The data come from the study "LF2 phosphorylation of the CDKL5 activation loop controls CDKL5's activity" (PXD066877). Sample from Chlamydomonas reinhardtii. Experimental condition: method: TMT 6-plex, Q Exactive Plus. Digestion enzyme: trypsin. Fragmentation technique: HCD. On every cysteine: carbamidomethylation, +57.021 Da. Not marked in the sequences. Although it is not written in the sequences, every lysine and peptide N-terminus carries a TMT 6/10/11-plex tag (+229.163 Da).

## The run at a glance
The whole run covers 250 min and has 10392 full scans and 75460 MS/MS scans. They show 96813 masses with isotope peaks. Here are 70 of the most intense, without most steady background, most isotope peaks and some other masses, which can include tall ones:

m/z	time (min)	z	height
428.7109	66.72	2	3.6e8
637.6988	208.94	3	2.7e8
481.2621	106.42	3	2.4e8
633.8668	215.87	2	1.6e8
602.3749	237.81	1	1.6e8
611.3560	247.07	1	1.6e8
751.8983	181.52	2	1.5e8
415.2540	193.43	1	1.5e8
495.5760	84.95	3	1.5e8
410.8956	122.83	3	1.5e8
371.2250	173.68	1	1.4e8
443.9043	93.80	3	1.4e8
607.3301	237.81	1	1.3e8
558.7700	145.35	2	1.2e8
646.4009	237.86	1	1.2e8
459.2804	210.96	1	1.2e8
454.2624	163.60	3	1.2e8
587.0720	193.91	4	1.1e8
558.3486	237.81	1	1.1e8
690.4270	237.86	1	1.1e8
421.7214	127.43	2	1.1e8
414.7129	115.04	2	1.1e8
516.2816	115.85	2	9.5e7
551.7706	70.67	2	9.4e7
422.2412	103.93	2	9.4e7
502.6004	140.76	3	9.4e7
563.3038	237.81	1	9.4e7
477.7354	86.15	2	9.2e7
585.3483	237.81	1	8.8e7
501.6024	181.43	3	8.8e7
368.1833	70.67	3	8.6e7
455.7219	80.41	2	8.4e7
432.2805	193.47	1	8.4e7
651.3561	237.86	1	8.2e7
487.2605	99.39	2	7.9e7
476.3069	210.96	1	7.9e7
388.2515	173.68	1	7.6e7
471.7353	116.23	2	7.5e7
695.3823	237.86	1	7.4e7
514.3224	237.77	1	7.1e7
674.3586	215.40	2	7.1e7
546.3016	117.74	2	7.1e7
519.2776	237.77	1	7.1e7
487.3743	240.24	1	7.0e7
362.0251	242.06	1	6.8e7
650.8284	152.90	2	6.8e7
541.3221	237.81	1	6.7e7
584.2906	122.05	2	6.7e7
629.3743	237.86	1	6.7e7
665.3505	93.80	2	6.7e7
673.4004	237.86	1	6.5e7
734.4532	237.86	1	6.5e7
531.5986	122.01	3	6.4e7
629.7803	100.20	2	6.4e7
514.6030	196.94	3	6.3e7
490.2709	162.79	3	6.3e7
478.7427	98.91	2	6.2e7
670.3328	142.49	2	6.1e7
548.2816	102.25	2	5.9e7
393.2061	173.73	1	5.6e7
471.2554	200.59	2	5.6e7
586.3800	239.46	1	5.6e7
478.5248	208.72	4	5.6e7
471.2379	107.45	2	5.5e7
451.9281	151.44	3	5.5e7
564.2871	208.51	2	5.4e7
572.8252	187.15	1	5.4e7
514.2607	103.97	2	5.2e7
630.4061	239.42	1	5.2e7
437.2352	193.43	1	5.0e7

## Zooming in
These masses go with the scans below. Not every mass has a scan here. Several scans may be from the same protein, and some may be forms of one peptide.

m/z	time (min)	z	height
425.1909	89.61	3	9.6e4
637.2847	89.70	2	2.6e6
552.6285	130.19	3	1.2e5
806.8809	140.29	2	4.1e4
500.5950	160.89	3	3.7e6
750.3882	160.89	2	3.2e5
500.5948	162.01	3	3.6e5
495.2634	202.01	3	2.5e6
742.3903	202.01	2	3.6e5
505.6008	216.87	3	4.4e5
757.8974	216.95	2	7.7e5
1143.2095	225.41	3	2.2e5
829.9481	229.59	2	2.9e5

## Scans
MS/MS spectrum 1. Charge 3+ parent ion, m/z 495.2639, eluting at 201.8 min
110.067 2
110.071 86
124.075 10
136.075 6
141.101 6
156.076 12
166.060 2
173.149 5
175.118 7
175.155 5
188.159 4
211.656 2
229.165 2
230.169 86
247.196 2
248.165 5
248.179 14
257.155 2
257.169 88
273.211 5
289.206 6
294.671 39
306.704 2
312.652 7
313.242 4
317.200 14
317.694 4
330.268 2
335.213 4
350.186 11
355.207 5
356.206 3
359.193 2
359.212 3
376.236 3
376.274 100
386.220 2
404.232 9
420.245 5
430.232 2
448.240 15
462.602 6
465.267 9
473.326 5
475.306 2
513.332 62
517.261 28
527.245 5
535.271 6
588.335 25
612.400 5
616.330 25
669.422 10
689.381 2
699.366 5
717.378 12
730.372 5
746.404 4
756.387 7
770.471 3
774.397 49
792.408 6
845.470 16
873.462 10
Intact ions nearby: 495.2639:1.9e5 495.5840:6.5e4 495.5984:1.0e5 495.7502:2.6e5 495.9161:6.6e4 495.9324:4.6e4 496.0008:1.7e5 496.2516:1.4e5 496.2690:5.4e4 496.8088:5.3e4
What each peak is:
y1 376.274
y2 513.332
y2 2+ 257.169
y3 612.400
y3 2+ 306.704
y4 669.422
y4 2+ 335.213
y5 770.471
b1 317.200
b2 448.240
b2-H2O 430.232
b3-H3PO4 517.261
b4-H3PO4 616.330
b5-H3PO4 717.378
b6-H3PO4 774.397
b7-H3PO4 873.462
a1 289.206
a2 420.245
parent-H3PO4 3+ 462.602
immonium H 110.071
cleaved tag 230.169
Likeliest peptide: SMS(+79.97)VTGVHK
Posterior probability: 70%
Other possibilities: SMSVT(+79.97)GVHK - 30%
The doubt is over which residue is modified.

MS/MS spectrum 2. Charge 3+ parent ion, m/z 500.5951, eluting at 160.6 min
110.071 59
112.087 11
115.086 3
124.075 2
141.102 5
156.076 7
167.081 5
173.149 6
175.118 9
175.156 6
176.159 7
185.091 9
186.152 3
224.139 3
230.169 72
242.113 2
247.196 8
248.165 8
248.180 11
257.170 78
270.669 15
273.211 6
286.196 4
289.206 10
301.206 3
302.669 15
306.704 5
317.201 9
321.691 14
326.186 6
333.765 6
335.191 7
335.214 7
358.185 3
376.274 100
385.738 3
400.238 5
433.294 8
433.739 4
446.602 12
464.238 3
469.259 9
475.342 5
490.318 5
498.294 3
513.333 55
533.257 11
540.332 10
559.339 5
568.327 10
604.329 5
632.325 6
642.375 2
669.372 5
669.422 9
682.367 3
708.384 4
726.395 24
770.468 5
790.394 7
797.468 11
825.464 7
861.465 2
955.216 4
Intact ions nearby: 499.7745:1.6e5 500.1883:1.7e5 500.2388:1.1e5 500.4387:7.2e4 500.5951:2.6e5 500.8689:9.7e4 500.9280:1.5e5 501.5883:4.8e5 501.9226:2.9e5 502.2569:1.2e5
What each peak is:
y1 376.274
y2 513.333
y2 2+ 257.170
y3 2+ 306.704
y4 669.422
y4 2+ 335.214
y5 770.468
y5 2+ 385.738
b1 317.201
b2 464.238
b2-CH4SO 400.238
b3-H3PO4 533.257
b4-H3PO4 632.325
b6-H3PO4 790.394
a1 289.206
immonium H 110.071
cleaved tag 230.169
Likeliest peptide: SM(+15.99)S(+79.97)VTGVHK
Posterior probability: 98%

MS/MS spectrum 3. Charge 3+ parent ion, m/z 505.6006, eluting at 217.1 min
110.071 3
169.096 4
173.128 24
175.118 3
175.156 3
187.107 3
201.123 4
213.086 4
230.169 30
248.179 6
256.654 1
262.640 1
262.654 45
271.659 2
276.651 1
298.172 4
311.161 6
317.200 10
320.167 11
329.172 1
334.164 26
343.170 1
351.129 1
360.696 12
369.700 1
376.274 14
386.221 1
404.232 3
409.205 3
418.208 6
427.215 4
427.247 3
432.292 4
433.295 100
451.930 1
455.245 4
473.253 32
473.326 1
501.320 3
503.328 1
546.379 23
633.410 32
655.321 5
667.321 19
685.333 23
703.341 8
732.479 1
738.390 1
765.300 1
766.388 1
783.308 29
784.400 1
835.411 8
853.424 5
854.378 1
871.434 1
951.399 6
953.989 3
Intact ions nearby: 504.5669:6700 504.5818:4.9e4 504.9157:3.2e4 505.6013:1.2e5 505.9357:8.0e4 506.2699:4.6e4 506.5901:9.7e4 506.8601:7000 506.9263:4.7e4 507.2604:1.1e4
What each peak is:
y1 376.274
y2 433.295
y3 546.379
y4 633.410
y5 732.479
b1 317.200
b2 404.232
b5 783.308
b2-H2O 386.221
b3-H3PO4 473.253
b5-H3PO4 685.333
b5-H2O 765.300
b6-H3PO4 784.400
b7-H3PO4 871.434
b7-H2O 951.399
internal VS-H2O 169.096
internal SL-CO 173.128
internal VS 187.107
internal SL 201.123
internal PD 213.086
cleaved tag 230.169
Likeliest peptide: SSS(+79.97)PDVSLGK
Posterior probability: 98%

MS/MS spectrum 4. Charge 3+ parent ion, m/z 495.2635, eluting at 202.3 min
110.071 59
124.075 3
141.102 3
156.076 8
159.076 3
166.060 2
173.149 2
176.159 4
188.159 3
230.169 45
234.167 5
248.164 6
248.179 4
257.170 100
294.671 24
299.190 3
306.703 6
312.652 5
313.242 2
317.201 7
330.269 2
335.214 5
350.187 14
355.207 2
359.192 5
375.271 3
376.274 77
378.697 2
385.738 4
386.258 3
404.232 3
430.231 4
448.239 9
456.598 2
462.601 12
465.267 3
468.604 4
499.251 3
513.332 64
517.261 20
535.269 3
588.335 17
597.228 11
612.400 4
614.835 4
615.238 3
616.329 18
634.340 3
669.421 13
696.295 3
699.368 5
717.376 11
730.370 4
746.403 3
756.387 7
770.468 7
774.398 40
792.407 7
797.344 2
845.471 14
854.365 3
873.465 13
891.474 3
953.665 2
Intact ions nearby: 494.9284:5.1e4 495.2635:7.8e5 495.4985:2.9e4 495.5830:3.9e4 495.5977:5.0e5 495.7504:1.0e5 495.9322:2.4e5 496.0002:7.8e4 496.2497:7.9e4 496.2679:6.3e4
Relative to scan 2, the neutral mass is about 15.99 Da lighter. Recurring here: scan 2's y1, y2, y2 2+, y3 2+, y4, y4 2+, y5 and y5 2+. Moved by the same mass: scan 2's b2 to 448.239.
What each peak is:
y1 376.274
y2 513.332
y2 2+ 257.170
y3 612.400
y3 2+ 306.703
y4 669.421
y4 2+ 335.214
y5 770.468
y5 2+ 385.738
b1 317.201
b2 448.239
b3 615.238
b2-H2O 430.231
b3-H3PO4 517.261
b3-H2O 597.228
b4-H3PO4 616.329
b4-H2O 696.295
b5-H3PO4 717.376
b5-H2O 797.344
b6-H3PO4 774.398
b6-H2O 854.365
b7-H3PO4 873.465
parent-H3PO4 3+ 462.601
internal TG 159.076
immonium H 110.071
cleaved tag 230.169
Likeliest peptide: SMS(+79.97)VTGVHK
Posterior probability: 85%
Other possibilities: S(+79.97)MSVTGVHK - 10%
The doubt is over which residue is modified.

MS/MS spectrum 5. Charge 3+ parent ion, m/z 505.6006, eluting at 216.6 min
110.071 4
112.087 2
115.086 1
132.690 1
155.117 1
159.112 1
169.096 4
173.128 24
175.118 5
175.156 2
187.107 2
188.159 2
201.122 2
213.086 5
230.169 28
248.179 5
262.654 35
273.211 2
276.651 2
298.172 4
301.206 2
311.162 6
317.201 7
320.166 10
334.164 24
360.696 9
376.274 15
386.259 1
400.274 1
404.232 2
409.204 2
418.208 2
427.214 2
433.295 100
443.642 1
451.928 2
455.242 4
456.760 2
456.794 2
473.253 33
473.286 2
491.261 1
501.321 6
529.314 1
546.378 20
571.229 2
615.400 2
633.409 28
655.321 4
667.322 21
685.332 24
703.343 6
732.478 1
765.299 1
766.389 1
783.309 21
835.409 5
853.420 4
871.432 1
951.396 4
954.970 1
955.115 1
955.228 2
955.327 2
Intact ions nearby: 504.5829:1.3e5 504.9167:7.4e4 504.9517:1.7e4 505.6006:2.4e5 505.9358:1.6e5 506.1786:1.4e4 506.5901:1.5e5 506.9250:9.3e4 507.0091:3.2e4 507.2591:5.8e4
Same precursor as scan 3. Shared peaks include scan 3's b1, b2, b5, y1, y2, y3, y4 and y5.
What each peak is:
y1 376.274
y2 433.295
y3 546.378
y4 633.409
y5 732.478
b1 317.201
b2 404.232
b3 571.229
b5 783.309
y4-H2O 615.400
b3-H3PO4 473.253
b5-H3PO4 685.332
b5-H2O 765.299
b7-H3PO4 871.432
b7-H2O 951.396
internal VS-CO 159.112
internal VS-H2O 169.096
internal SL-CO 173.128
internal VS 187.107
internal SL 201.122
internal PD 213.086
cleaved tag 230.169
Likeliest peptide: SSS(+79.97)PDVSLGK
Posterior probability: 98%

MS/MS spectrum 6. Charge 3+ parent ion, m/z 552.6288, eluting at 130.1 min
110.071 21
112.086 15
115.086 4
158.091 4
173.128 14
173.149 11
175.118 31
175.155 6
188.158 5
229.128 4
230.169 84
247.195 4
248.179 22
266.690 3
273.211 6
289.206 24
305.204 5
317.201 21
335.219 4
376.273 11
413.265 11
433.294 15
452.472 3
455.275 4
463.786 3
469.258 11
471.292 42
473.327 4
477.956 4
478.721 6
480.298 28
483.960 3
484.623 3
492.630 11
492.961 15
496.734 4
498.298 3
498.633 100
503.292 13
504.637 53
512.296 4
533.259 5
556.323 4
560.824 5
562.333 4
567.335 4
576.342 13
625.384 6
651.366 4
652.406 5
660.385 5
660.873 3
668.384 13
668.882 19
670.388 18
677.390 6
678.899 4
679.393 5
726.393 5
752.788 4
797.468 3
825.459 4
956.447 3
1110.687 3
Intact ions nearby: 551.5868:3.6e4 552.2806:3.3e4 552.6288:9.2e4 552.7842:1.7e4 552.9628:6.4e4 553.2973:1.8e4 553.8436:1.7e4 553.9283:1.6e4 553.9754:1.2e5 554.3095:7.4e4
Compared with scan 2, the neutral mass is about 156.10 Da heavier. The peaks in common include scan 2's b1. Shifted by that mass, divided by the ion's charge: scan 2's y2 2+ to 335.219 (y3 2+ here), y4 2+ to 413.265 (y5 2+ here), y5 2+ to 463.786 (y6 2+ here).
What each peak is:
y1 175.118
y2 2+ 266.690
y3 2+ 335.219
y5 2+ 413.265
y6 2+ 463.786
b1 317.201
y1-NH3 158.091
y3-NH3 652.406
y6-NH3 2+ 455.275
b3-H3PO4 533.259
a1 289.206
immonium H 110.071
immonium R-NH3 112.086
cleaved tag 230.169
Likeliest peptide: SM(+15.99)S(+79.97)VTGVHKR
Posterior probability: 90%
Other possibilities: S(+79.97)M(+15.99)SVTGVHKR - 5%
The doubt is over which residue is modified.

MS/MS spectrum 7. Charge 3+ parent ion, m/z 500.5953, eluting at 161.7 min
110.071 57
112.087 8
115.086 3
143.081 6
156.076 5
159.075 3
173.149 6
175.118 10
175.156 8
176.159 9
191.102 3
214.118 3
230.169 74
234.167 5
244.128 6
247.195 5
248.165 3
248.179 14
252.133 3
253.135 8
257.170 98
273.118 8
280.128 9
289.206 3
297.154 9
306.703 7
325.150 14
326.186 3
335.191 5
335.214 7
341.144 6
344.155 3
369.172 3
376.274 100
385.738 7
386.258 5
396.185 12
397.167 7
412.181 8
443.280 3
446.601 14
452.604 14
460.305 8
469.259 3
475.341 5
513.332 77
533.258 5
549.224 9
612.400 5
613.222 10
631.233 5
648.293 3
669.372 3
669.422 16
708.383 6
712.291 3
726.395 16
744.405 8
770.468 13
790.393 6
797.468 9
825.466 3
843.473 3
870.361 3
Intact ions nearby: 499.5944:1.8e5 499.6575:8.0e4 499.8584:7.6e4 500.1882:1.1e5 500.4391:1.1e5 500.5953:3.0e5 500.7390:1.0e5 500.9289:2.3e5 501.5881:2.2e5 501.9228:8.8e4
The same precursor as scan 2. A modification may sit on another residue here, which would move the fragments between the two sites. Recurring here: scan 2's y1, y2, y2 2+, y3 2+, y4, y4 2+, y5 and y5 2+.
What each peak is:
y1 376.274
y2 513.332
y2 2+ 257.170
y3 612.400
y3 2+ 306.703
y4 669.422
y4 2+ 335.214
y5 770.468
y5 2+ 385.738
b1 397.167
b3 631.233
b3-H3PO4 533.258
b3-H2O 613.222
b4-H2O 712.291
b6-H3PO4 790.393
b6-H2O 870.361
a1 369.172
internal TG 159.075
immonium H 110.071
cleaved tag 230.169
Likeliest peptide: S(+79.97)M(+15.99)SVTGVHK
Posterior probability: 99%

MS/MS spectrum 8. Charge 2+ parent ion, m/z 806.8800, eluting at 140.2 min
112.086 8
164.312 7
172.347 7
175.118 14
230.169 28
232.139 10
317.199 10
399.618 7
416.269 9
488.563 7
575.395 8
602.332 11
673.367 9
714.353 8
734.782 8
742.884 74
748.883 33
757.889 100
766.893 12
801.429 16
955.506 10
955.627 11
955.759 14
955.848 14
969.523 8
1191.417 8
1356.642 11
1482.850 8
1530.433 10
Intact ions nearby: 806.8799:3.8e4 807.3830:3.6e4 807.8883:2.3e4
What each peak is:
y1 175.118
y2 232.139
b1 317.199
b2 416.269
b4 602.332
b5 673.367
b6 801.429
b8 969.523
y8-H3PO4 714.353
parent-H3PO4 2+ 757.889
immonium R-NH3 112.086
cleaved tag 230.169
Likeliest peptide: SVGEAQPAAS(+79.97)SSGR
Posterior probability: 35%
Other possibilities: SVGEAQPAASSS(+79.97)GR - 35%; SVGEAQPAASS(+79.97)SGR - 25%
The doubt is over which residue is modified.

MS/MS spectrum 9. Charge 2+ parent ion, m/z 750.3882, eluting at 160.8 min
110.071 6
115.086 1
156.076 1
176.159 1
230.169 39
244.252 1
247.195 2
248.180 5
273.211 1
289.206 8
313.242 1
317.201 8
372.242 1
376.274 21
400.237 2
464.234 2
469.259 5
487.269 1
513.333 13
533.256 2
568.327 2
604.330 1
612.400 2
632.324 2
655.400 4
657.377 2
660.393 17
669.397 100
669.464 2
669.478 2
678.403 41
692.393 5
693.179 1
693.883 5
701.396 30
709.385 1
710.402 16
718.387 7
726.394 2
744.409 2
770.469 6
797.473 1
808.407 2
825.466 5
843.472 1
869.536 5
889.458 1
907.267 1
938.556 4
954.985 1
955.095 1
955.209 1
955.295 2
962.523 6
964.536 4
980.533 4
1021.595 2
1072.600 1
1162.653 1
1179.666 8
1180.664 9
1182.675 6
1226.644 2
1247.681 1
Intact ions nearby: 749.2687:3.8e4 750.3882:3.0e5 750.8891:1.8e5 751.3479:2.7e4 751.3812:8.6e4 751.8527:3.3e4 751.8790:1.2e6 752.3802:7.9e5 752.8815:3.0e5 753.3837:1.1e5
The same neutral mass as scan 2, at another charge and at about the same time. Recurring here: scan 2's b1, b2, y1, y2 and y5.
What each peak is:
y1 376.274
y2 513.333
y3 612.400
y5 770.469
y6 869.536
b1 317.201
b2 464.234
y7-H3PO4 938.556
b2-CH4SO 400.237
b3-H3PO4 533.256
b4-H3PO4 632.324
b7-H3PO4 889.458
a1 289.206
parent-H3PO4 2+ 701.396
parent-CH4SO 2+ 718.387
immonium H 110.071
cleaved tag 230.169
Likeliest peptide: SM(+15.99)S(+79.97)VTGVHK
Posterior probability: 99%

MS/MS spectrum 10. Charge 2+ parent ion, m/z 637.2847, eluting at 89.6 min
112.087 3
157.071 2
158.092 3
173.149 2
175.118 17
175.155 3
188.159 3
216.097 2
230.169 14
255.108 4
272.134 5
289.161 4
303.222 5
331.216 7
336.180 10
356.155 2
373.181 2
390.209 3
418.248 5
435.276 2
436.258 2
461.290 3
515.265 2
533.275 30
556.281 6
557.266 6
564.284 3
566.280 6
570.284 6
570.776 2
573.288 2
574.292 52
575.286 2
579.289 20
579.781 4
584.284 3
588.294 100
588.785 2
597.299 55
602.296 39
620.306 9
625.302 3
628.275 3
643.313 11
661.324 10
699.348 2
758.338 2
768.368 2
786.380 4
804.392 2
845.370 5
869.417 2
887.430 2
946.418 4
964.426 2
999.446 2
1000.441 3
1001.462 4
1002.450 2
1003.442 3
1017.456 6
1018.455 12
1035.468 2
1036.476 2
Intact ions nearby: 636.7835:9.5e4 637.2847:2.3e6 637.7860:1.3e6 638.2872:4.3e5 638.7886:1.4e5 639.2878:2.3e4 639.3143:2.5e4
What each peak is:
y1 175.118
y2 289.161
y3 390.209
y5 574.292
b1 331.216
b2 418.248
b3 533.275
y1-NH3 158.092
y2-NH3 272.134
y3-NH3 373.181
y5-H2O 556.281
y5-NH3 557.266
y6-H3PO4 643.313
y7-H3PO4 758.338
y8-H3PO4 845.370
b3-H2O 515.265
b4-H3PO4 602.296
b5-H3PO4 699.348
b6-H3PO4 786.380
b7-H3PO4 887.430
b8-H3PO4 1001.462
a1 303.222
parent-H3PO4 2+ 588.294
parent-H2O 2+ 628.275
internal TN 216.097
immonium R-NH3 112.087
cleaved tag 230.169
Likeliest peptide: TSDS(+79.97)PSTNR
Posterior probability: 99%

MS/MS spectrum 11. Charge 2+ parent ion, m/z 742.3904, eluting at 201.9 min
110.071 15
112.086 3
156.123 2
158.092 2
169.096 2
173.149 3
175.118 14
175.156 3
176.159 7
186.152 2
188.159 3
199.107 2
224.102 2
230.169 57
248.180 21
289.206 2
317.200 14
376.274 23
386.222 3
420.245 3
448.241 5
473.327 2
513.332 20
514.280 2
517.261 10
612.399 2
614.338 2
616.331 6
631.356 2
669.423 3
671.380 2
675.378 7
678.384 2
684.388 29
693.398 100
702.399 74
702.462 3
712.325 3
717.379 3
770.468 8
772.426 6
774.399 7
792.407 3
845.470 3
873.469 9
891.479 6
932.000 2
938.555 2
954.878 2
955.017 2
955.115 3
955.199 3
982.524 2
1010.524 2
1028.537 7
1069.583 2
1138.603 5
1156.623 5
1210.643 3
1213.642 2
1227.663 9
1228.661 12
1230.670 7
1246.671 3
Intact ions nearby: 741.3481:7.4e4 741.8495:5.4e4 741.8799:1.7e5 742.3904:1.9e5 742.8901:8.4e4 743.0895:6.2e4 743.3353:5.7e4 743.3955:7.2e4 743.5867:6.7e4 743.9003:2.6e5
Same neutral mass as scan 4, in a different charge state and at about the same time. The peaks in common include scan 4's b1, b2, y1, y2, y3, y4 and y5.
What each peak is:
y1 376.274
y2 513.332
y3 612.399
y4 669.423
y5 770.468
b1 317.200
b2 448.241
y7-H3PO4 938.555
b3-H3PO4 517.261
b4-H3PO4 616.331
b5-H3PO4 717.379
b6-H3PO4 774.399
b7-H3PO4 873.469
b8-H3PO4 1010.524
a1 289.206
a2 420.245
parent-H3PO4 2+ 693.398
immonium H 110.071
cleaved tag 230.169
Likeliest peptide: SMS(+79.97)VTGVHK
Posterior probability: 99%

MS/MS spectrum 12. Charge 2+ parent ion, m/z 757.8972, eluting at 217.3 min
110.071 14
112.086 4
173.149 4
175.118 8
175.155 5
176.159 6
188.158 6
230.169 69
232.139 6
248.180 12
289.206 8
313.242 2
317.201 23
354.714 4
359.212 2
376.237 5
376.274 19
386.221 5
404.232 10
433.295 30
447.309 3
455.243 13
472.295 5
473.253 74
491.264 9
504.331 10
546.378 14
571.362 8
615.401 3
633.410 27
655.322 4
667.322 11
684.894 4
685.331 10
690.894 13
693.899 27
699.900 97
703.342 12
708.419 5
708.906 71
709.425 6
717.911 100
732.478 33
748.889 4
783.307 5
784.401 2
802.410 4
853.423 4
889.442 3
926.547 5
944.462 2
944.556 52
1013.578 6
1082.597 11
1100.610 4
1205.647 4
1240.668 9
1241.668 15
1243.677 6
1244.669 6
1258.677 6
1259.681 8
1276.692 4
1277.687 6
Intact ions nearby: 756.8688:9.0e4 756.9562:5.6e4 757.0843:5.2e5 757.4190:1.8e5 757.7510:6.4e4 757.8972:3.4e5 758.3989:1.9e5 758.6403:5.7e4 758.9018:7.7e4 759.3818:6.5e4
The same neutral mass as scan 3, at another charge and at about the same time. The peaks in common include that scan's b1, b2, b5, y1, y2, y3, y4 and y5.
What each peak is:
y1 376.274
y2 433.295
y3 546.378
y4 633.410
y5 732.478
y7 944.556
b1 317.201
b2 404.232
b5 783.307
y4-H2O 615.401
y7-H2O 926.547
y8-H3PO4 1013.578
y9-H3PO4 1100.610
b2-H2O 386.221
b3-H3PO4 473.253
b5-H3PO4 685.331
b6-H3PO4 784.401
a1 289.206
a2 376.237
parent-H3PO4 2+ 708.906
parent-H2O 2+ 748.889
cleaved tag 230.169
Likeliest peptide: SSS(+79.97)PDVSLGK
Posterior probability: 99%

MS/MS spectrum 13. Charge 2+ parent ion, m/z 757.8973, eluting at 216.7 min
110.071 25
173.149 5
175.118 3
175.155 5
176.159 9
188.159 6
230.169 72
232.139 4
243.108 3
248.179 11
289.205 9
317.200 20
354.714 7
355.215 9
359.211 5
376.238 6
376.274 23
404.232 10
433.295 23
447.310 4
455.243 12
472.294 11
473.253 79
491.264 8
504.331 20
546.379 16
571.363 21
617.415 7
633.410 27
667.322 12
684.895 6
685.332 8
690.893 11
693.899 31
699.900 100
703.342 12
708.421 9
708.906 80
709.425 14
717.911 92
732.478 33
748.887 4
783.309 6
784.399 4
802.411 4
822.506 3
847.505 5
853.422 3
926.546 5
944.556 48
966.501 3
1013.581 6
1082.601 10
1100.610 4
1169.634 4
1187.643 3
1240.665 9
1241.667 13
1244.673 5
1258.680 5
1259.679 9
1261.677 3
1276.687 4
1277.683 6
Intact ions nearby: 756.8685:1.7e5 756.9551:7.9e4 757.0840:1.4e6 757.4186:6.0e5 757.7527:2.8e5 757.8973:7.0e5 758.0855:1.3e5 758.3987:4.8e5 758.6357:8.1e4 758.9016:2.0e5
The same neutral mass as scan 3, at another charge and at about the same time. The peaks in common include that scan's b1, b2, b5, y1, y2, y3, y4 and y5.
What each peak is:
y1 376.274
y2 433.295
y3 546.379
y4 633.410
y5 732.478
y6 847.505
y7 944.556
b1 317.200
b2 404.232
b5 783.309
y7-H2O 926.546
y8-H3PO4 1013.581
y9-H3PO4 1100.610
b3-H3PO4 473.253
b5-H3PO4 685.332
b6-H3PO4 784.399
a1 289.205
a2 376.238
parent-H3PO4 2+ 708.906
parent-H2O 2+ 748.887
cleaved tag 230.169
Likeliest peptide: SSS(+79.97)PDVSLGK
Posterior probability: 99%
Probable second peptide in the scan: EIVHIQGGQCGNQIGAK, 3+, precursor 756.42. Ions: y2 447.310, b2 472.294, y3 504.331, b3 571.363, y4 617.415, b4 708.421

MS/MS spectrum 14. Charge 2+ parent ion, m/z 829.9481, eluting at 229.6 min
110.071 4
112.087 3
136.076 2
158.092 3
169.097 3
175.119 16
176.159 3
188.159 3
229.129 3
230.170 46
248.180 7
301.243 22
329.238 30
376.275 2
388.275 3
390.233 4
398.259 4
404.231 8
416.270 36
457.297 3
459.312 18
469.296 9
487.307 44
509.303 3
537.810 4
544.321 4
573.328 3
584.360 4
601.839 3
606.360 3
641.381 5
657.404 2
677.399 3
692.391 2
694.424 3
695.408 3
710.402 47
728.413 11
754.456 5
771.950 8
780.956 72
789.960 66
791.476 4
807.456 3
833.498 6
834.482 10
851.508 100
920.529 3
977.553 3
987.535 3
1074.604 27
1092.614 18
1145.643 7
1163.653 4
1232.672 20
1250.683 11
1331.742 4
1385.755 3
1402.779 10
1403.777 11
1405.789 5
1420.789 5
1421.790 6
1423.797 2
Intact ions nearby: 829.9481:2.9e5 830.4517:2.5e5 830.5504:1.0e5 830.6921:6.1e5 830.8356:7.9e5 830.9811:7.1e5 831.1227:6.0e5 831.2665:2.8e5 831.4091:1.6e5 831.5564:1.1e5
What each peak is:
y1 175.119
y6 544.321
y7 657.404
y8 754.456
y9 851.508
b1 329.238
b2 416.270
b3 487.307
b4 584.360
b5 641.381
y1-NH3 158.092
y2-NH3 229.129
y9-NH3 834.482
y10-H3PO4 920.529
y11-H3PO4 977.553
y12-H3PO4 2+ 537.810
y13-H3PO4 2+ 573.328
y14-H3PO4 1232.672
b2-H2O 398.259
b3-H2O 469.296
b6-H3PO4 710.402
b7-H3PO4 807.456
b10-H3PO4 1074.604
b11-H3PO4 1145.643
a1 301.243
a2 388.275
a3 459.312
parent-H3PO4 2+ 780.956
internal AP 169.097
immonium R-NH3 112.087
cleaved tag 230.170
Likeliest peptide: VSAPGS(+79.97)PPLGAGLAR
Posterior probability: 95%

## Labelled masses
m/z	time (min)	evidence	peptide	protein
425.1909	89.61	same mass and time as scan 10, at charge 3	TSDS(+79.97)PSTNR	Serine/threonine-protein phosphatase (A0A2K3E829)
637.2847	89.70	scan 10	TSDS(+79.97)PSTNR	Serine/threonine-protein phosphatase (A0A2K3E829)
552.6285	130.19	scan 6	SM(+15.99)S(+79.97)VTGVHKR (site uncertain)	Serine/threonine-protein phosphatase (A0A2K3E829)
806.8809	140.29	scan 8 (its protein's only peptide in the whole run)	SVGEAQPAAS(+79.97)SSGR (site uncertain)	aminodeoxychorismate synthase (A0A2K3DXS3) (rests on one peptide)
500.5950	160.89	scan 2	SM(+15.99)S(+79.97)VTGVHK	Serine/threonine-protein phosphatase (A0A2K3E829)
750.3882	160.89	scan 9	SM(+15.99)S(+79.97)VTGVHK	Serine/threonine-protein phosphatase (A0A2K3E829)
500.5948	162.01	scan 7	S(+79.97)M(+15.99)SVTGVHK	Serine/threonine-protein phosphatase (A0A2K3E829)
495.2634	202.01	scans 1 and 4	SMS(+79.97)VTGVHK (site uncertain)	Serine/threonine-protein phosphatase (A0A2K3E829)
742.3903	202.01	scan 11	SMS(+79.97)VTGVHK	Serine/threonine-protein phosphatase (A0A2K3E829)
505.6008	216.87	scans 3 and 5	SSS(+79.97)PDVSLGK	Serine/threonine-protein phosphatase (A0A2K3E829)
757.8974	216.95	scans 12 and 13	SSS(+79.97)PDVSLGK	Serine/threonine-protein phosphatase (A0A2K3E829)
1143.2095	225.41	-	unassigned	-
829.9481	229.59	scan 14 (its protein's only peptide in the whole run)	VSAPGS(+79.97)PPLGAGLAR	CBS domain-containing protein (A0A2K3E328) (rests on one peptide)

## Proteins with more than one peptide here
- Scans 1, 2, 3, 4, 5, 6, 7, 9, 10, 11, 12 and 13: 4 peptides of Serine/threonine-protein phosphatase (CHLRE_01g050850v5, A0A2K3E829). These scans cover residues 431-449 and 518-527 of its 885 residues.